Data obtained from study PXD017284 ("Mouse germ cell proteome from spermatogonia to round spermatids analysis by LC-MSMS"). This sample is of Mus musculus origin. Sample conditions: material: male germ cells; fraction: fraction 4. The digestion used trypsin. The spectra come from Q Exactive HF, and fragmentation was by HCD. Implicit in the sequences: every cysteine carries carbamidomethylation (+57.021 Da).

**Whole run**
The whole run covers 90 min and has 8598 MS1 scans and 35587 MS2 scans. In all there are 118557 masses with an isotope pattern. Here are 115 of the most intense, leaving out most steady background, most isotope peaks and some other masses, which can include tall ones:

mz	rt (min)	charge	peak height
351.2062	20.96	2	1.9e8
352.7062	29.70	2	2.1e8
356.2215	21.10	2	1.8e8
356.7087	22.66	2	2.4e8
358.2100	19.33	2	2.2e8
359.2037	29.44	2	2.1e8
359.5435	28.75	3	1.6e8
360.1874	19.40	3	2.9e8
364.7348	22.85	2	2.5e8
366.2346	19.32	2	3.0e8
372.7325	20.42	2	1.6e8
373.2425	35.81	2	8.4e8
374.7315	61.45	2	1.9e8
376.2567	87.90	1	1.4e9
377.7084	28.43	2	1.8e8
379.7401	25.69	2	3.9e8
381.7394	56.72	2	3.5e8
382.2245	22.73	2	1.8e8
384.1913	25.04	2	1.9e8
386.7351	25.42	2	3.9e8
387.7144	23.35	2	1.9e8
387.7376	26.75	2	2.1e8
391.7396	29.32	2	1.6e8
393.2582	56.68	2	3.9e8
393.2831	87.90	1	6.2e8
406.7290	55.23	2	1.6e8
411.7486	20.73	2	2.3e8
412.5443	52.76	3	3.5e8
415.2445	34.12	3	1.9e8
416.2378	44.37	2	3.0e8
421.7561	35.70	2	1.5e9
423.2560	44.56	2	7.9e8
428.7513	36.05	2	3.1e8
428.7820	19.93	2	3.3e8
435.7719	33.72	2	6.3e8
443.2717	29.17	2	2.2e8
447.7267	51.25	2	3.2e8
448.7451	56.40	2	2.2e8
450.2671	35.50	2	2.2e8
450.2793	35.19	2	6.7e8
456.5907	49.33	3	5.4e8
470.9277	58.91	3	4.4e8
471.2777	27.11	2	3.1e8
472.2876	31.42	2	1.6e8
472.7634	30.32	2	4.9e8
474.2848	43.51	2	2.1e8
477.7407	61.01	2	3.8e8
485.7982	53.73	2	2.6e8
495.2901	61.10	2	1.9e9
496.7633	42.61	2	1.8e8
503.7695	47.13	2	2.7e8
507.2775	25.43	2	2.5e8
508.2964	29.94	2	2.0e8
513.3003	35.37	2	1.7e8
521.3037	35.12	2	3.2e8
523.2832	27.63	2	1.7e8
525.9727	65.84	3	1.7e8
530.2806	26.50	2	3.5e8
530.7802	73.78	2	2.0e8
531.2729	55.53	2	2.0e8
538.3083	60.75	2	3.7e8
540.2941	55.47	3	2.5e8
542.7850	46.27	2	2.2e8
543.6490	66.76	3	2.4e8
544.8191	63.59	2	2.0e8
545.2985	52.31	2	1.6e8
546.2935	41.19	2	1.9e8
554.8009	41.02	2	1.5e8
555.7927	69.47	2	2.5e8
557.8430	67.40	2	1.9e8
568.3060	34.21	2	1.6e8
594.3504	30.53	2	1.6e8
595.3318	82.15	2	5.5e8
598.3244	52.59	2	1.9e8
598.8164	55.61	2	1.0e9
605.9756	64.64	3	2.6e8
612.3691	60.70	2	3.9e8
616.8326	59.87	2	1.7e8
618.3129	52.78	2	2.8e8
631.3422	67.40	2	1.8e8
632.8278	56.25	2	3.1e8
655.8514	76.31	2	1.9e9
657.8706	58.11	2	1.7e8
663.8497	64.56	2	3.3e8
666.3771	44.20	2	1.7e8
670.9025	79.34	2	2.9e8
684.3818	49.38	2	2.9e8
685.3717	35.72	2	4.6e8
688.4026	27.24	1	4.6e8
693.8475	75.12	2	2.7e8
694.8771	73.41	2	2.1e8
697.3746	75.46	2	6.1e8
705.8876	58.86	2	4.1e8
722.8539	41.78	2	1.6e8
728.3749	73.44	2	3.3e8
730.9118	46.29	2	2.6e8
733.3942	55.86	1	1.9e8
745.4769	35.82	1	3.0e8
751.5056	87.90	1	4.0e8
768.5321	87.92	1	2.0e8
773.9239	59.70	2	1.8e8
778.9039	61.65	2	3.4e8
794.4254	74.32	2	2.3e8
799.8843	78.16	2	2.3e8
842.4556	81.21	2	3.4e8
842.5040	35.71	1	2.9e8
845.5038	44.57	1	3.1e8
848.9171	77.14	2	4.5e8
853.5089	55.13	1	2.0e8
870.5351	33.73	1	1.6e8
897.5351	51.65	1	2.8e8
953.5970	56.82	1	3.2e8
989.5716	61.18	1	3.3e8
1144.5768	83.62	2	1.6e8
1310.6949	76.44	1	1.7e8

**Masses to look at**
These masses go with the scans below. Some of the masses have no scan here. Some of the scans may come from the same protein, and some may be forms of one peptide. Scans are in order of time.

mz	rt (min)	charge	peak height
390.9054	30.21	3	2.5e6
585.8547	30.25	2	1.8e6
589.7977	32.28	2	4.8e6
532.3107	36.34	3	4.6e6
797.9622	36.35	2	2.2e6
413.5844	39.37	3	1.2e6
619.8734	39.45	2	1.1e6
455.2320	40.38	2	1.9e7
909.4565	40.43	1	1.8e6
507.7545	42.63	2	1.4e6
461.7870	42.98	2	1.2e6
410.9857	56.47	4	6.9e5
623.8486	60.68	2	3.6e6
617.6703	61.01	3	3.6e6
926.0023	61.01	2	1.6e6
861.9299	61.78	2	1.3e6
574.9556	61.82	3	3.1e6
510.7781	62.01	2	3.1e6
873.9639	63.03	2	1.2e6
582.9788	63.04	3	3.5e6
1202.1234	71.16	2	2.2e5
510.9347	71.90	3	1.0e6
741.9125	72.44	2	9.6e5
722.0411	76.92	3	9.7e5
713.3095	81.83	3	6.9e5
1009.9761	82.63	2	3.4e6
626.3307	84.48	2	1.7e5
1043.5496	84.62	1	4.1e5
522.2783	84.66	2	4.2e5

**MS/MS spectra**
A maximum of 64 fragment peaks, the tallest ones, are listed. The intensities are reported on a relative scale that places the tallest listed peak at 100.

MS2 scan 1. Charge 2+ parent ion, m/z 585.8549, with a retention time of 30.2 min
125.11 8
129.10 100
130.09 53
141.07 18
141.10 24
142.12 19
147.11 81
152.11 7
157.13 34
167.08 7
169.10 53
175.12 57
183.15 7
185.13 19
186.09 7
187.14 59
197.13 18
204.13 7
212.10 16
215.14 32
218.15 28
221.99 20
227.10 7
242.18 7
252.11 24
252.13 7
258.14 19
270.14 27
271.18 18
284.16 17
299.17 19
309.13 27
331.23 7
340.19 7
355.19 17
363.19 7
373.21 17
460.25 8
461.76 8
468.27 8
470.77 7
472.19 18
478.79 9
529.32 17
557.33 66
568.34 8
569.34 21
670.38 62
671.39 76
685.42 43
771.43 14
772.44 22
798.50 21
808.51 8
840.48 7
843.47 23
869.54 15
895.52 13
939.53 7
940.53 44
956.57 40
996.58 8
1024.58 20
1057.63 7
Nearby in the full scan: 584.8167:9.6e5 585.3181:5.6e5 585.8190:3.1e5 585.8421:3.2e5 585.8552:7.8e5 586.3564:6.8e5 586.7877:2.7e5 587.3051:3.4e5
Peak labels:
mz,ion
129.10,y1-18
130.09,y1-17
147.11,y1
187.14,a2
197.13,b2-18
215.14,b2
218.15,y2
284.16,b3-18
331.23,y3
340.19,int(PEI)
355.19,b4-18
373.21,b4
468.27,b5-18
478.79,y9^2+
529.32,y10^2+
557.33,y5
685.42,y6
798.50,y7
840.48,b8
869.54,y8
956.57,y9
1024.58,b10
1057.63,y10
Sequences that fit: {"LTSAIKPEIAK": 0.99}

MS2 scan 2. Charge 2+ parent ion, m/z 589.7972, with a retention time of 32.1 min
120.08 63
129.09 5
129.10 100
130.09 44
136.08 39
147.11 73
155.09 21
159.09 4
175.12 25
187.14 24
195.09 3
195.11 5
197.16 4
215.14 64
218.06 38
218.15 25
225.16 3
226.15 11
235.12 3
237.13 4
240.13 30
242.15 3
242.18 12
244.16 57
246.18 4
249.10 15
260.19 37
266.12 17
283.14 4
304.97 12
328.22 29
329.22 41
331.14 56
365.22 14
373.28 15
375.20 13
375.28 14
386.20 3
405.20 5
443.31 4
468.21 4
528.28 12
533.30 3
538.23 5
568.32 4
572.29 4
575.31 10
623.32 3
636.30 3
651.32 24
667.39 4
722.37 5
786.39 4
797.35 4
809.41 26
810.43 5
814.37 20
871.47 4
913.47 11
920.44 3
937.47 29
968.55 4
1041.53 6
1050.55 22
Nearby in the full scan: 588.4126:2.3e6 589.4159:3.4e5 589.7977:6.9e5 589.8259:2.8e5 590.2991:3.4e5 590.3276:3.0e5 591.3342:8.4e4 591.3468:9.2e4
Peak labels:
mz,ion
120.08,immonium F
129.10,y1-18
130.09,y1-17
136.08,immonium Y
147.11,y1
218.15,y2
249.10,b2-17
266.12,b2
365.22,y3
528.28,y4
538.23,b5
623.32,a6
651.32,b6
786.39,a7
797.35,b7-17
814.37,b7
913.47,y8
1041.53,y9
Sequences that fit: {"HQNSALYFAK": 0.99}

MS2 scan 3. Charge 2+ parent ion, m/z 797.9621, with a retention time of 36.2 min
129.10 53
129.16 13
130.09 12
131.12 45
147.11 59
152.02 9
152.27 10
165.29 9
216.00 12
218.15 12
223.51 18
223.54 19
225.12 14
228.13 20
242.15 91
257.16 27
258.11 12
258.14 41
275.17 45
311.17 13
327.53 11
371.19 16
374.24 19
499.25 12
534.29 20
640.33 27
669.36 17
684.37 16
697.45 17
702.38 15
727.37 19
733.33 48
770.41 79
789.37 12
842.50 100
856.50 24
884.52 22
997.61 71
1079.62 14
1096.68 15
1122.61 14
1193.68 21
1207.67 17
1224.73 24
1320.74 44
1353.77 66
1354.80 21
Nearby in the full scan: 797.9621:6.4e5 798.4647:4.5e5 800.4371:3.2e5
Peak labels:
mz,ion
129.10,y1-18
130.09,y1-17
147.11,y1
225.12,b2-17
228.13,int(QV)
242.15,b2
257.16,y2-18
258.14,y2-17
275.17,y2
371.19,b3
374.24,y3
499.25,b4
884.52,y8
997.61,y9
1096.68,y10
1122.61,b10
1224.73,y11
1320.74,b12
1353.77,y12
Sequences that fit: {"LQEQVLSRPAVVQK": 0.99}

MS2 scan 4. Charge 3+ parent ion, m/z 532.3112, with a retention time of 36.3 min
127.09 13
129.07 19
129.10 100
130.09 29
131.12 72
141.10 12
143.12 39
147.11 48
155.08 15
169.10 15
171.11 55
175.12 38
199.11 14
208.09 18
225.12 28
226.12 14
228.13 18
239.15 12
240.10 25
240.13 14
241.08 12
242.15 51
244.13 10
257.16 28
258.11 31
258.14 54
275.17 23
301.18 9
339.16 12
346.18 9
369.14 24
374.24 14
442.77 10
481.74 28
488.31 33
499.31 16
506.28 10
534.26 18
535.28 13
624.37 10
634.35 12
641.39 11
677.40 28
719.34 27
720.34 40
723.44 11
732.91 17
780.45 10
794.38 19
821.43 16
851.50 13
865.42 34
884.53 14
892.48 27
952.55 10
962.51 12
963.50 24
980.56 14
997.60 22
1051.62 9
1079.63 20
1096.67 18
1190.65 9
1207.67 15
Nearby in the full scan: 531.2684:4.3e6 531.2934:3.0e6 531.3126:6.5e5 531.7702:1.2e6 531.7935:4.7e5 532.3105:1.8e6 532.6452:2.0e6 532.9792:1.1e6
Same neutral mass as scan 3, at another charge and at about the same time. The peaks in common include that scan's b2, y1, y2, y3, y8, y9 and y10.
Peak labels:
mz,ion
129.10,y1-18
130.09,y1-17
147.11,y1
225.12,b2-17
242.15,b2
257.16,y2-18
258.14,y2-17
275.17,y2
374.24,y3
442.77,y8^2+
499.31,y9^2+
624.37,y6-17
641.39,y6
677.40,y12^2+
732.91,y13-17^2+
884.53,y8
997.60,y9
1096.67,y10
Sequences that fit: {"LQEQVLSRPAVVQK": 0.99}

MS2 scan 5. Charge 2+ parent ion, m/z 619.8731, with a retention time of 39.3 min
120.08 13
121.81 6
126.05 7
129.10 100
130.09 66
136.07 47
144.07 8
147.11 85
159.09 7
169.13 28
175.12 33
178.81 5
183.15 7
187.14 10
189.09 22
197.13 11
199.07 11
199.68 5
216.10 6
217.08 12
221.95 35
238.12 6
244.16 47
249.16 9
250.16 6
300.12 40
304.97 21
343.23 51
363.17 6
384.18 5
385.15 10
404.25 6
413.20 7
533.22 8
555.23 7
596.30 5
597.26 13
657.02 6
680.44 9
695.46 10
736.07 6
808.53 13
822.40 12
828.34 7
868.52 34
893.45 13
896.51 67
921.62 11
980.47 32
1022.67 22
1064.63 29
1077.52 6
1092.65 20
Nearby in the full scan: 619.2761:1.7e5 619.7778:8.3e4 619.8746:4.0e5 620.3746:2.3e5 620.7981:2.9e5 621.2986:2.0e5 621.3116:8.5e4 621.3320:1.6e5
Peak labels:
mz,ion
129.10,y1-18
130.09,y1-17
147.11,y1
169.13,int(PV-28)
189.09,a2
197.13,int(PV)
199.07,b2-18
217.08,b2
300.12,b3-18
343.23,y3
413.20,b4-18
695.46,y6
808.53,y7
868.52,a8
896.51,b8
921.62,y8
1022.67,y9
1064.63,a10
1092.65,b10
Sequences that fit: {"DTTIIRPVPVK": 0.99}

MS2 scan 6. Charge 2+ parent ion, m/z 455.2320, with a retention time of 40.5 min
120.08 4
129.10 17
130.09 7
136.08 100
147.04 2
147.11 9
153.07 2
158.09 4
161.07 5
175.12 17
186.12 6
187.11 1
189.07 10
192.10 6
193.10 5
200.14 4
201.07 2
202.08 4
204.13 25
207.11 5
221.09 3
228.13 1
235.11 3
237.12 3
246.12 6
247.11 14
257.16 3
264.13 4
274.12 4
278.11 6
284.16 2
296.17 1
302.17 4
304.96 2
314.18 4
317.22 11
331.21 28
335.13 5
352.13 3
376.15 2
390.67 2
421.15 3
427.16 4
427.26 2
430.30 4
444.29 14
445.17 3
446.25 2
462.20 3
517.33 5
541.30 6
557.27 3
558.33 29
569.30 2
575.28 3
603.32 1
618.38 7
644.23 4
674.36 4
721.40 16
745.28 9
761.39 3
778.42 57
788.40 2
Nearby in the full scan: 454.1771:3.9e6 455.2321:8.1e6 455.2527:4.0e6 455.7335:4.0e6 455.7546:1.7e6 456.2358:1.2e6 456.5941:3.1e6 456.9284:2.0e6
Peak labels:
mz,ion
136.08,immonium Y
158.09,y1-17
161.07,a2
175.12,y1
189.07,b2
193.10,int(GY-28)
200.14,int(NI-28)
221.09,int(GY)
228.13,int(NI)
257.16,y2-17
278.11,int(YN)
314.18,y3-17
331.21,y3
335.13,int(GYN)
352.13,b3
427.26,y4-17
444.29,y4
541.30,y5-17
558.33,y5
721.40,y6
761.39,y7-17
778.42,y7
Sequences that fit: {"MGYNIGVR": 0.99}

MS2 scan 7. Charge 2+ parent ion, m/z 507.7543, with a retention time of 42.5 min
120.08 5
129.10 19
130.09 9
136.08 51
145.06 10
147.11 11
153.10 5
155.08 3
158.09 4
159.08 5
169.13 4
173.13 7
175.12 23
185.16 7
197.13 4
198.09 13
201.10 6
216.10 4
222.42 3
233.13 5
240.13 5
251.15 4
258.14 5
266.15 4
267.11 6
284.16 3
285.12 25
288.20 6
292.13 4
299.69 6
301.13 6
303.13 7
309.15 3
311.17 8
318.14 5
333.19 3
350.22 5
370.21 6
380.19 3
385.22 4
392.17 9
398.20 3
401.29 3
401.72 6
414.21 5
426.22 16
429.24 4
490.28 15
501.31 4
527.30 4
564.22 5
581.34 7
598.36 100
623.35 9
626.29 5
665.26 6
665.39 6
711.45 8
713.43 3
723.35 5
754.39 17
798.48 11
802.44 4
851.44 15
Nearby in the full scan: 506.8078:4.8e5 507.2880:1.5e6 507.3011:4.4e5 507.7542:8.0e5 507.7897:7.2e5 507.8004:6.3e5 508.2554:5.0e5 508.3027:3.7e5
Peak labels: none made
Sequences that fit: unidentified

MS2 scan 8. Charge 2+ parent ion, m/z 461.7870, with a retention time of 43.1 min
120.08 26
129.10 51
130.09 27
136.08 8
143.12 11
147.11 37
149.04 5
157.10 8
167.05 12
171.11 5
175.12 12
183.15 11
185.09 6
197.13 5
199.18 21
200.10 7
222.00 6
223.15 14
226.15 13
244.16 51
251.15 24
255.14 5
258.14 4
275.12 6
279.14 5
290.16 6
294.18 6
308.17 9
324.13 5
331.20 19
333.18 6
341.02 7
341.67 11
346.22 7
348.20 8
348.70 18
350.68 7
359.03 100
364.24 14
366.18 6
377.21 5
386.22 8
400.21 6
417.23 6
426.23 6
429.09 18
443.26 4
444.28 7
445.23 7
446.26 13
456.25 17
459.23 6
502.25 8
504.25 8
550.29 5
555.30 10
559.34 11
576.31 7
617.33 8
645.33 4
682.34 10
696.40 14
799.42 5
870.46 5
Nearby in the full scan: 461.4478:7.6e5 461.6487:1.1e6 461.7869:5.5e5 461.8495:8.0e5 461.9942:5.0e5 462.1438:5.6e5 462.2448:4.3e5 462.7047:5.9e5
Peak labels:
mz,ion
129.10,y1-18
130.09,y1-17
147.11,y1
199.18,a2
258.14,y2-18
333.18,y3
346.22,b3-18
348.70,y6^2+
364.24,b3
446.26,y4
559.34,y5
696.40,y6
Sequences that fit: {"LIHLLGEK": 0.75, "ILHILGEK": 0.20}
Mass alone cannot separate the I and L versions.
Apparently also in the isolation window: GIHHGPTVAQPIHLDSAQLSPK/5 at m/z 461.45, with b2 171.11, y2 244.16, b3 308.17, y3 331.20, y4 444.28, b4 445.23, b5 502.25, b8 799.42, b9 870.46

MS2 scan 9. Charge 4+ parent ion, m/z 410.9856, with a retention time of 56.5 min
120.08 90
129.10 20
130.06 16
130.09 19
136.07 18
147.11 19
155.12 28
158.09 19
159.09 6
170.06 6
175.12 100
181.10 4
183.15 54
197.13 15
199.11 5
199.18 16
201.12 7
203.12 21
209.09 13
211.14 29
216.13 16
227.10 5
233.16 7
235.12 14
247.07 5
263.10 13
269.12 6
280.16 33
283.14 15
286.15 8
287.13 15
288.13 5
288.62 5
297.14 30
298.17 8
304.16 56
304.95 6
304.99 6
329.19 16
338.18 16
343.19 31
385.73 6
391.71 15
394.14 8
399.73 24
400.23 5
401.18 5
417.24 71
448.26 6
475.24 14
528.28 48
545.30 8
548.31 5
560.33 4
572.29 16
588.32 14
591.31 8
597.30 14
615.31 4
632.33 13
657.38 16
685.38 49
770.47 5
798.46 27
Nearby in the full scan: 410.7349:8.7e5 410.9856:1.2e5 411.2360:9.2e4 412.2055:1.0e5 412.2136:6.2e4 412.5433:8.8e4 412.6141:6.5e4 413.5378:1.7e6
Peak labels:
mz,ion
158.09,y1-17
175.12,y1
183.15,a2
201.12,int(SL)
211.14,b2
235.12,int(PH)
280.16,int(PLS-18)
286.15,y2-18
287.13,y2-17
298.17,int(PLS)
304.16,y2
338.18,int(HSL)
343.19,b6^2+
399.73,b7^2+
417.24,y3
448.26,b8^2+
475.24,int(HSLH)
528.28,y4-17
545.30,y4
548.31,b5
572.29,int(PHSLH)
615.31,y5-17
632.33,y5
657.38,a6
685.38,b6
770.47,a7
798.46,b7
Sequences that fit: {"LPHSLHIPLSQLER isolated at M+1": 0.99}

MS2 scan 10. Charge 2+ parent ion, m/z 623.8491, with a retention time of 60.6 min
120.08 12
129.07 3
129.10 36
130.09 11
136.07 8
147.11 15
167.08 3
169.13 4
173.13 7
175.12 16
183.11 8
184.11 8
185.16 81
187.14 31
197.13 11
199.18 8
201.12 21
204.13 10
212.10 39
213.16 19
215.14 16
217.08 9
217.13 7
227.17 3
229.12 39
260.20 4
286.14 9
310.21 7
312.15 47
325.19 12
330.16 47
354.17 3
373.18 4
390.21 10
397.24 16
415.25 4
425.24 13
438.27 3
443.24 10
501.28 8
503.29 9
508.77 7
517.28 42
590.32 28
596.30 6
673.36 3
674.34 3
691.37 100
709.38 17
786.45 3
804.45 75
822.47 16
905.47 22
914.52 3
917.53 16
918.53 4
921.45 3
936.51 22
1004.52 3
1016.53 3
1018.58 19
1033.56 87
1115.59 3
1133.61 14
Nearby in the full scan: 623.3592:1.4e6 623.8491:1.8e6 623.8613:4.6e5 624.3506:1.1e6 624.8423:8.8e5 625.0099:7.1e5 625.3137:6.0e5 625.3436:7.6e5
Peak labels:
mz,ion
175.12,y1
187.14,int(TL-28)
197.13,int(TL-18)
199.18,int(LI-28)
201.12,a2
215.14,int(TL)
217.08,int(DT)
227.17,int(LI)
229.12,b2
312.15,b3-18
330.16,b3
373.18,y3-17
390.21,y3
415.25,a4
425.24,b4-18
443.24,b4
503.29,y4
590.32,y5
673.36,y6-18
674.34,y6-17
691.37,y6
786.45,y7-18
804.45,y7
917.53,y8
1018.58,y9
1115.59,y10-18
1133.61,y10
Sequences that fit: {"IDTLITSLSQR": 0.99}

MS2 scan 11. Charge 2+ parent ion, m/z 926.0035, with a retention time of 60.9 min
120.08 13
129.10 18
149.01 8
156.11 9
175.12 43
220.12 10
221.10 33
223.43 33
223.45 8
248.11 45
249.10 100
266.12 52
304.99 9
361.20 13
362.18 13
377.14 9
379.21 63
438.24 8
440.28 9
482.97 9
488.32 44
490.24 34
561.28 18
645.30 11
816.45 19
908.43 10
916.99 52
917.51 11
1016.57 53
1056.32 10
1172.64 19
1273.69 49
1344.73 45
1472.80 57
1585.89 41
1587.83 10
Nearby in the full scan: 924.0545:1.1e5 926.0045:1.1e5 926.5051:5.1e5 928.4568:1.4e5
Peak labels:
mz,ion
175.12,y1
248.11,b2-18
249.10,b2-17
266.12,b2
361.20,b3-18
362.18,b3-17
379.21,b3
488.32,y4
490.24,b4-17
561.28,b5-17
816.45,y8
916.99,p-18^2+
1016.57,y10
1273.69,y13
1344.73,y14
1472.80,y15
1585.89,y16
Sequences that fit: {"QHLQATGVSLGGVDLTVR": 0.90}

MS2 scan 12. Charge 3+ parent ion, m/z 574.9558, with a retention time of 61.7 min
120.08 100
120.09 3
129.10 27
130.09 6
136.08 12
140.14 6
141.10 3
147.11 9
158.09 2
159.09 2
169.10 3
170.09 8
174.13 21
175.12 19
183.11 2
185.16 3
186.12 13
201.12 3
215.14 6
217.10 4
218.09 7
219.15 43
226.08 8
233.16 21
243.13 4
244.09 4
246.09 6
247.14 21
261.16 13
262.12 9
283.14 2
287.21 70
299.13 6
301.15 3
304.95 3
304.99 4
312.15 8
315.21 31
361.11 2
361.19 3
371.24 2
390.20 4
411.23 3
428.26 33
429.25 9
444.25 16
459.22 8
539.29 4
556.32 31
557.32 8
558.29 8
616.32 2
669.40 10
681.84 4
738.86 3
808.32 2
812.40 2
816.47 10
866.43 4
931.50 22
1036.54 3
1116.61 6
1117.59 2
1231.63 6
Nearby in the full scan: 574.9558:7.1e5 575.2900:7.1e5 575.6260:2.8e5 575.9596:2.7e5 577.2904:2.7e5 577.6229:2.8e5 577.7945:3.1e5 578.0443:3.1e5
Peak labels:
mz,ion
120.08,immonium F
158.09,y1-17
175.12,y1
186.12,y3^2+
218.09,int(NM-28)
219.15,a2
233.16,int(FI-28)
246.09,int(NM)
247.14,b2
261.16,int(FI)
262.12,int(FN)
283.14,int(QGP)
301.15,int(DGK)
361.11,int(NMD)
361.19,b3
371.24,y3
428.26,y4
539.29,y5-17
556.32,y5
616.32,y11^2+
669.40,y6
681.84,y12^2+
738.86,y13^2+
812.40,y14^2+
816.47,y7
931.50,y8
1116.61,y10
1231.63,y11
Sequences that fit: {"VFNMDGKDFIQGPVR": 0.99}

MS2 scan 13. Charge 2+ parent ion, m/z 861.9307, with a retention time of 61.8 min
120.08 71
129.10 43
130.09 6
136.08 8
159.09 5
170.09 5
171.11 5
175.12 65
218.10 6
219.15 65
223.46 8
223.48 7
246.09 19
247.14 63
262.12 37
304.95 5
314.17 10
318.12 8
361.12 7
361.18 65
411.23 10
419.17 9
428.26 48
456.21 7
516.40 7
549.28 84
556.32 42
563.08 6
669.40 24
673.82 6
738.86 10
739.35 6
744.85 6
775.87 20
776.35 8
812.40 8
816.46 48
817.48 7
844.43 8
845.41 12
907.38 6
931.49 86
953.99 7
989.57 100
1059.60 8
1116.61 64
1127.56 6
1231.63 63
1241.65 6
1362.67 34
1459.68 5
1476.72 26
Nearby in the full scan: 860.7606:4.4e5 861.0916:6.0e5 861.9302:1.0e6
The same neutral mass as scan 12, in a different charge state and at about the same time. Shared peaks include that scan's y5, y6, y7, y8, y10, y11, y13^2+ and y14^2+.
Peak labels:
mz,ion
120.08,immonium F
175.12,y1
218.10,int(NM-28)
219.15,a2
246.09,int(NM)
247.14,b2
262.12,int(FN)
361.12,int(NMD)
361.18,b3
411.23,y4-17
428.26,y4
556.32,y5
669.40,y6
738.86,y13^2+
812.40,y14^2+
816.46,y7
931.49,y8
1059.60,y9
1116.61,y10
1231.63,y11
1362.67,y12
1459.68,y13-17
1476.72,y13
Sequences that fit: {"VFNMDGKDFIQGPVR": 0.99}

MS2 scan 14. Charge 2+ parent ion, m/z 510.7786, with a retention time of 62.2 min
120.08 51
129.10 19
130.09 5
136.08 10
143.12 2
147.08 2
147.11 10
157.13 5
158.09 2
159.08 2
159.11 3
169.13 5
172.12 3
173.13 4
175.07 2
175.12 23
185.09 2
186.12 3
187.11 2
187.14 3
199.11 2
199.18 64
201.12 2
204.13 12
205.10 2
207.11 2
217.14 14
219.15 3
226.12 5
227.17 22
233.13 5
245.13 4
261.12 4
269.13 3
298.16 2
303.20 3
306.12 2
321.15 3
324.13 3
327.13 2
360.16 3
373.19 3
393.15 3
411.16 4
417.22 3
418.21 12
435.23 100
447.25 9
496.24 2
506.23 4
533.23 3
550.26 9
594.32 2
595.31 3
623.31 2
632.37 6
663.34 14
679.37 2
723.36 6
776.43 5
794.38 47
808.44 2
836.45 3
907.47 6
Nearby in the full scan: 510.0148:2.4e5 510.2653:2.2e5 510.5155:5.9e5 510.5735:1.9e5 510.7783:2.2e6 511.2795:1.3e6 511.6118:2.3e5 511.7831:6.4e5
Peak labels:
mz,ion
136.08,immonium Y
158.09,y1-17
175.12,y1
199.18,a2
217.14,int(IM-28)
227.17,b2
233.13,int(PY-28)
245.13,int(IM)
261.12,int(PY)
321.15,y2-17
360.16,int(MLD)
417.22,y3-18
418.21,y3-17
435.23,y3
533.23,y4-17
550.26,y4
663.34,y5
794.38,y6
907.47,y7
Sequences that fit: {"LIMLDPYR": 0.99}

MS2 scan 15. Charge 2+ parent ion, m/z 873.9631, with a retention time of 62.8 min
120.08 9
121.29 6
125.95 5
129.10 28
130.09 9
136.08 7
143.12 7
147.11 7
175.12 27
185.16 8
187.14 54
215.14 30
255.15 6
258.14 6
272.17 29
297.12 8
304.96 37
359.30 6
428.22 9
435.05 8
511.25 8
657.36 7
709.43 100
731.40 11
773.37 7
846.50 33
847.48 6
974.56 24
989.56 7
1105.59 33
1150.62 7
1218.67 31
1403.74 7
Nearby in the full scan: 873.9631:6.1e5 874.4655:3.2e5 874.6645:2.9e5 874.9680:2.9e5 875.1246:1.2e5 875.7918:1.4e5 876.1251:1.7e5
Peak labels:
mz,ion
175.12,y1
187.14,a2
215.14,b2
255.15,y2-17
272.17,y2
511.25,b5-18
709.43,y7
773.37,b7
846.50,y8
974.56,y9
1105.59,y10
1218.67,y11
1403.74,y13
Sequences that fit: {"TLEGQLMQHPGLGIPR": 0.99}

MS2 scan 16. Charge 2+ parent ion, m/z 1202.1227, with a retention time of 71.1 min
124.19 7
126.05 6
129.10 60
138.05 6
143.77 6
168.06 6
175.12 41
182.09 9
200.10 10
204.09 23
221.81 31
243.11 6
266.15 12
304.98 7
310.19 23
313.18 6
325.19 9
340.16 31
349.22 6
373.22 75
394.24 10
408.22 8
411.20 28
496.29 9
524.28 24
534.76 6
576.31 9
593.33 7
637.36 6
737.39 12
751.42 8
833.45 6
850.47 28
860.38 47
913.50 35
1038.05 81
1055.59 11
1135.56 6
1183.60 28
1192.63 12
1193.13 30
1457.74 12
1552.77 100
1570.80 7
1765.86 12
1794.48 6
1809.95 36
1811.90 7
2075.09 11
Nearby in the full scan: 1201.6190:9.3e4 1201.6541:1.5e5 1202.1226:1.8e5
Peak labels:
mz,ion
175.12,y1
200.10,int(QA)
243.11,int(NQ)
313.18,int(QAL)
325.19,b3
340.16,int(PNQ)
373.22,y3
411.20,int(PNQA)
496.29,a5
524.28,b5
637.36,b6
751.42,b8
833.45,b9-17
850.47,b9
860.38,y8
1183.60,y11
1192.63,p-18^2+
1193.13,p-17^2+
1552.77,y15
1765.86,y18
Sequences that fit: {"IPNQALGGVPGSQPLLPSGMDPTR isolated at M+1": 0.90}

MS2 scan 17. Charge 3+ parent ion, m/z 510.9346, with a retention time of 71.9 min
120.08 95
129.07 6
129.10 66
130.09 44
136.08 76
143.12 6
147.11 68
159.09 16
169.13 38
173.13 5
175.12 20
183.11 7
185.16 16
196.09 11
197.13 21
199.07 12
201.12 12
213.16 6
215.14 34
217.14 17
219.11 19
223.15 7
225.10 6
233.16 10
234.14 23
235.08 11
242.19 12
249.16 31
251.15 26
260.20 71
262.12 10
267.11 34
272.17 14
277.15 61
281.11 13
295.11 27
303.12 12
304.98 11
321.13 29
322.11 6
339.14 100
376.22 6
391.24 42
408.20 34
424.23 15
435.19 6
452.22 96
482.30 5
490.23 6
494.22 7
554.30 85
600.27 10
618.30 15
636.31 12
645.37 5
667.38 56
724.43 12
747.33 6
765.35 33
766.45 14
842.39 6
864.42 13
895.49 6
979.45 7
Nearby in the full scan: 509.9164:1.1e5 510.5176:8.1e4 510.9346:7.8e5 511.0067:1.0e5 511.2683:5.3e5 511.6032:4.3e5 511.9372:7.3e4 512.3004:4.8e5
Peak labels:
mz,ion
129.10,y1-18
130.09,y1-17
136.08,immonium Y
147.11,y1
185.16,int(VL-28)
213.16,int(VL)
223.15,int(HL-28)
225.10,int(SH)
242.19,y2-18
249.16,int(LY-28)
251.15,int(HL)
260.20,y2
267.11,int(YM-28)
277.15,int(LY)
295.11,int(YM)
321.13,b3-18
322.11,b3-17
339.14,b3
376.22,int(VLY)
391.24,y3
408.20,int(LYM)
424.23,a4
435.19,b4-17
452.22,b4
554.30,y4
618.30,b6-18
636.31,b6
667.38,y5
747.33,b7-18
765.35,b7
766.45,y6
864.42,b8
895.49,y7
Sequences that fit: {"NSHLPSEVLYMLK": 0.99}

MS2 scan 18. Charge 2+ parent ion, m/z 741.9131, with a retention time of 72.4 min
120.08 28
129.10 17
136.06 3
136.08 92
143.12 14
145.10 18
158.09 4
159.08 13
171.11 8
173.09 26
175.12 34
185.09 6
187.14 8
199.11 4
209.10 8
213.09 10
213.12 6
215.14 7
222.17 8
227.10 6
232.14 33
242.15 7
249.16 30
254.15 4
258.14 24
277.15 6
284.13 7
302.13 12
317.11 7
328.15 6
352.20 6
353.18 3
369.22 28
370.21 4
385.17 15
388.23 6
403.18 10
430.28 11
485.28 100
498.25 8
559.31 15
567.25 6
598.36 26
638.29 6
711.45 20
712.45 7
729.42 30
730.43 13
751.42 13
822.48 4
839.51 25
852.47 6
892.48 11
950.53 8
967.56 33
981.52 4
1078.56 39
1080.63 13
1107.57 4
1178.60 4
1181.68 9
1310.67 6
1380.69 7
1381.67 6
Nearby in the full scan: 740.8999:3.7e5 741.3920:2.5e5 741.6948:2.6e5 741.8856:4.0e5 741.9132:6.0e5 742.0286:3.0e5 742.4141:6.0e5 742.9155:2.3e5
Peak labels:
mz,ion
145.10,a2
158.09,y1-17
173.09,b2
175.12,y1
187.14,int(TL-28)
215.14,int(TL)
232.14,y2
242.15,int(LQ)
254.15,int(PGV)
284.13,b3-18
302.13,b3
370.21,int(LQQ)
385.17,b4-18
388.23,y4
403.18,b4
485.28,y5
498.25,b5-18
598.36,y6
711.45,y7
822.48,y8-17
839.51,y8
950.53,y9-17
967.56,y9
981.52,b9-17
1078.56,b10-17
1080.63,y10
1181.68,y11
Sequences that fit: {"TAETLQQLLPGVGR": 0.99}

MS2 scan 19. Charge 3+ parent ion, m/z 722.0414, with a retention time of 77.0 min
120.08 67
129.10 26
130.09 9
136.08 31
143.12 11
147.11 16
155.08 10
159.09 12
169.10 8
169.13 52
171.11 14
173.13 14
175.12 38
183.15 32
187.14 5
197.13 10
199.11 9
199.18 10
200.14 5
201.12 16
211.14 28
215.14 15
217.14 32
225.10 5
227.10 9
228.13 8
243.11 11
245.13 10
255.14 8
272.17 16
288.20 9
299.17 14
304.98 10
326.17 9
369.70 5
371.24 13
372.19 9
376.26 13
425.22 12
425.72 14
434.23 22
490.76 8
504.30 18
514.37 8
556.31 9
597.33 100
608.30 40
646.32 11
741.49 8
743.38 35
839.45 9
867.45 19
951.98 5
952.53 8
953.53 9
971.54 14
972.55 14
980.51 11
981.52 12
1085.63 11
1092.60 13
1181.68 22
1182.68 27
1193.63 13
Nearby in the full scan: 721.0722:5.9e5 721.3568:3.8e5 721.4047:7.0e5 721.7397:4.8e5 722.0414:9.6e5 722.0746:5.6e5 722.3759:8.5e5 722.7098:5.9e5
Peak labels:
mz,ion
120.08,immonium F
175.12,y1
217.14,a2
245.13,b2
255.14,y2-17
272.17,y2
299.17,y5^2+
326.17,int(PDL)
371.24,y3
597.33,y5
839.45,y15^2+
951.98,y17-17^2+
1092.60,y10
1193.63,y11
Sequences that fit: {"LMQNFLSHTGPDLIPEVPR": 0.90}

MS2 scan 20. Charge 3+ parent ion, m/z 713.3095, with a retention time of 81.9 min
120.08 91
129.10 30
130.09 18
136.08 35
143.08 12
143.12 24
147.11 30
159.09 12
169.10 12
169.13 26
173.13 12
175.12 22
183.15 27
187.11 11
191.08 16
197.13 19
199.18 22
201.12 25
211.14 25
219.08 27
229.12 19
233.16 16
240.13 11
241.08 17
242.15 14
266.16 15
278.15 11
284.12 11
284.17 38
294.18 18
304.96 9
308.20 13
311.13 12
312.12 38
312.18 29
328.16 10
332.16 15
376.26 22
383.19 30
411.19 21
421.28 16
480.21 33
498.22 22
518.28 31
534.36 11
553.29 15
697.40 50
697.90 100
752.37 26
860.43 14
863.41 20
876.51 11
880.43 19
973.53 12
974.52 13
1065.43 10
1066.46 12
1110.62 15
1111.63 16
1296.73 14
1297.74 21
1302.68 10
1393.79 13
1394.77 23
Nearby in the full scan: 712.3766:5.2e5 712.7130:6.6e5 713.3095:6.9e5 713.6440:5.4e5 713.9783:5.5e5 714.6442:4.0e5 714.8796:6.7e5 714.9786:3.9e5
Peak labels: none made
Sequences that fit: unknown

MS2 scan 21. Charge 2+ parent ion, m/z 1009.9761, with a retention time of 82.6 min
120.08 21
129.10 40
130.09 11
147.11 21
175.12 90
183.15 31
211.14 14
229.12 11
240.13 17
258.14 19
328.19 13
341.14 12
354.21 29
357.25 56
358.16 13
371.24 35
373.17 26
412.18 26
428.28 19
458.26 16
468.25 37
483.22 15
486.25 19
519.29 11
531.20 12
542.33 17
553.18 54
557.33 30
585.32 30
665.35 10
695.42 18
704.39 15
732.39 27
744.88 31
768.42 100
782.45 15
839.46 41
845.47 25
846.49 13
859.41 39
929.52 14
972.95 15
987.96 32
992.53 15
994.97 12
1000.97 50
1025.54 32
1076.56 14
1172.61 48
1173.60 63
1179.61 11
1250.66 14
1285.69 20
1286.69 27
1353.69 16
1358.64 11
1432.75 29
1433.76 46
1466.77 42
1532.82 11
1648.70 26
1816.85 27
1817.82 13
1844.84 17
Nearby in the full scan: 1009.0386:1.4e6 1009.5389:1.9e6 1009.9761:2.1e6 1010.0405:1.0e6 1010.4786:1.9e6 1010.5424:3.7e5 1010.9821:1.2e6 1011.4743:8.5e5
Peak labels:
mz,ion
120.08,immonium F
175.12,y1
354.21,y3-17
371.24,y3
468.25,y4-17
553.18,b5
695.42,y6
782.45,y7
929.52,y8
1000.97,p-18^2+
1172.61,y10-18
1173.60,y10-17
1353.69,y11
1466.77,y12
1648.70,b14
1816.85,a16
1844.84,b16
Sequences that fit: {"ATENDIYNFFSPLNPVR + a sodium ion in place of a proton (+21.982 Da) (site open)": 0.40}

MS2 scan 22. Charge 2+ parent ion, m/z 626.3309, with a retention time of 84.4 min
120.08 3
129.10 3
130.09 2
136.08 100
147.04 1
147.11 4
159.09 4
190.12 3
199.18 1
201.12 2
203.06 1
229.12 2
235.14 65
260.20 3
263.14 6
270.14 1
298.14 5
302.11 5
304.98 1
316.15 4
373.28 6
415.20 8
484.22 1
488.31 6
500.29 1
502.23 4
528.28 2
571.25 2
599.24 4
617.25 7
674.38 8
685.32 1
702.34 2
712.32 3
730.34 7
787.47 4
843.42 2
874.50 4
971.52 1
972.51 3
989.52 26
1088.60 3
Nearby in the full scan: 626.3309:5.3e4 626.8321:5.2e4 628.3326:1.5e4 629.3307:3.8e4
Peak labels:
mz,ion
129.10,y1-18
130.09,y1-17
136.08,immonium Y
147.11,y1
159.09,immonium W
201.12,int(SI)
203.06,int(N(+0.98)S)
229.12,int(DL)
235.14,a2
260.20,y2
263.14,b2
298.14,int(N(+0.98)SI-18)
302.11,int(WD)
316.15,int(N(+0.98)SI)
373.28,y3
415.20,int(IWD)
488.31,y4
502.23,int(N(+0.98)SIW)
528.28,int(IWDL)
674.38,y5
787.47,y6
874.50,y7
971.52,y8-18
972.51,y8-17
989.52,y8
1088.60,y9
Sequences that fit: {"YVN(+0.98)SIWDLLK": 0.99}

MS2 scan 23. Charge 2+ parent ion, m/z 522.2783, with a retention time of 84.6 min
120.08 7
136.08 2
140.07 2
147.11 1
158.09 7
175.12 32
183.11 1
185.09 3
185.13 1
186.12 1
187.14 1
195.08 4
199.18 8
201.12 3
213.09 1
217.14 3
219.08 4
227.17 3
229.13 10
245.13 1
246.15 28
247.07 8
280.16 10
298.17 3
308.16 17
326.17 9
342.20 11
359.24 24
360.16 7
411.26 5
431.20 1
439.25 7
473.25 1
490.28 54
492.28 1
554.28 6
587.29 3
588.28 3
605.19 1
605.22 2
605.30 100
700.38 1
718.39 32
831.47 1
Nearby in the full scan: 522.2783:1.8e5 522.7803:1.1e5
Peak labels:
mz,ion
158.09,y1-17
175.12,y1
185.09,a2
185.13,int(IA)
195.08,b2-18
199.18,int(LL-28)
213.09,b2
217.14,int(MI-28)
219.08,int(DM-28)
227.17,int(LL)
229.13,y2-17
245.13,int(MI)
246.15,y2
247.07,int(DM)
298.17,a3
308.16,b3-18
326.17,b3
342.20,int(LLD)
359.24,y3
360.16,int(LDM)
411.26,a4
431.20,int(DMIA)
439.25,b4
473.25,y4-17
490.28,y4
554.28,b5
587.29,y5-18
588.28,y5-17
605.30,y5
700.38,y6-18
718.39,y6
831.47,y7
Sequences that fit: {"(-17.03)-QTLLDMIAR": 0.99}

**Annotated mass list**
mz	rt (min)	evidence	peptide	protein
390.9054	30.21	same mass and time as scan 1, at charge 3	LTSAIKPEIAK	Garre1
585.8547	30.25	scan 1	LTSAIKPEIAK	Garre1
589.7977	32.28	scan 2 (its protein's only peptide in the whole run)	HQNSALYFAK	Mphosph8 (rests on one peptide)
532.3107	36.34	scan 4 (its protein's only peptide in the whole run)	LQEQVLSRPAVVQK	Mrpl28 (rests on one peptide)
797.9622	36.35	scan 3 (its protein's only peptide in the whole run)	LQEQVLSRPAVVQK	Mrpl28 (rests on one peptide)
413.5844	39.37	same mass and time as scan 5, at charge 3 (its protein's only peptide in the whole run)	DTTIIRPVPVK	Traip (rests on one peptide)
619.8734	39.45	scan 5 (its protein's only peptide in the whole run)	DTTIIRPVPVK	Traip (rests on one peptide)
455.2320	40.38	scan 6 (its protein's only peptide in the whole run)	MGYNIGVR	Trappc3 (rests on one peptide)
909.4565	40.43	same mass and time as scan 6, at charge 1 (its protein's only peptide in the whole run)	MGYNIGVR	Trappc3 (rests on one peptide)
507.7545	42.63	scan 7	unassigned	-
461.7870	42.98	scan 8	LIHLLGEK (I or L uncertain)	Pnpla7 (or a close relative)
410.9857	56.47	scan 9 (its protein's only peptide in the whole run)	LPHSLHIPLSQLER isolated at M+1	Mocs3 (rests on one peptide)
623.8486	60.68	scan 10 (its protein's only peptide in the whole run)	IDTLITSLSQR	Cenpe (rests on one peptide)
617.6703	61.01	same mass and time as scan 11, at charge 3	QHLQATGVSLGGVDLTVR	Cul3
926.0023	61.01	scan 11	QHLQATGVSLGGVDLTVR	Cul3
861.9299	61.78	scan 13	VFNMDGKDFIQGPVR	Trmt5
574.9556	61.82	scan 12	VFNMDGKDFIQGPVR	Trmt5
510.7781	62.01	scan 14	LIMLDPYR	Trmt5
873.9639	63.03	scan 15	TLEGQLMQHPGLGIPR	Myo18a
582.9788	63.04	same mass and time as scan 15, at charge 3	TLEGQLMQHPGLGIPR	Myo18a
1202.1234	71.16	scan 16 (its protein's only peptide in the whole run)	IPNQALGGVPGSQPLLPSGMDPTR isolated at M+1	Ssbp2 (rests on one peptide)
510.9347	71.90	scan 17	NSHLPSEVLYMLK	Pnpla7 (or a close relative)
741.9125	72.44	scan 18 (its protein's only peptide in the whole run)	TAETLQQLLPGVGR	Mutyh (rests on one peptide)
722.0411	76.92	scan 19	LMQNFLSHTGPDLIPEVPR	Grk6
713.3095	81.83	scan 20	unassigned	-
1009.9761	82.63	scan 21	ATENDIYNFFSPLNPVR plus a sodium ion in place of a proton (+21.982 Da), site not determined (only a guess)	Hnrnpf (or a close relative), if the peptide is right
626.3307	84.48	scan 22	YVN(+0.98)SIWDLLK	Cul3
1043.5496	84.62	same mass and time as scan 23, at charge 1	(-17.03)-QTLLDMIAR	Cul3
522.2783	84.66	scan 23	(-17.03)-QTLLDMIAR	Cul3

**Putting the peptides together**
- Scans 8 and 17: 2 peptides of Patatin-like phospholipase domain-containing protein 7 (Pnpla7, A2AJ88). These scans cover residues 154-166 and 711-718 of its 1352 residues. Each could also come from a close relative.
- Scans 11, 22 and 23: 3 peptides of Cullin-3 (Cul3, Q9JLV5). These scans cover residues 29-38, 163-171 and 489-506 of its 768 residues.
- Scans 12, 13 and 14: 2 peptides of tRNA (guanine(37)-N(1))-methyltransferase (Trmt5, Q9D0C4). These scans cover residues 130-137 and 344-358 of its 501 residues.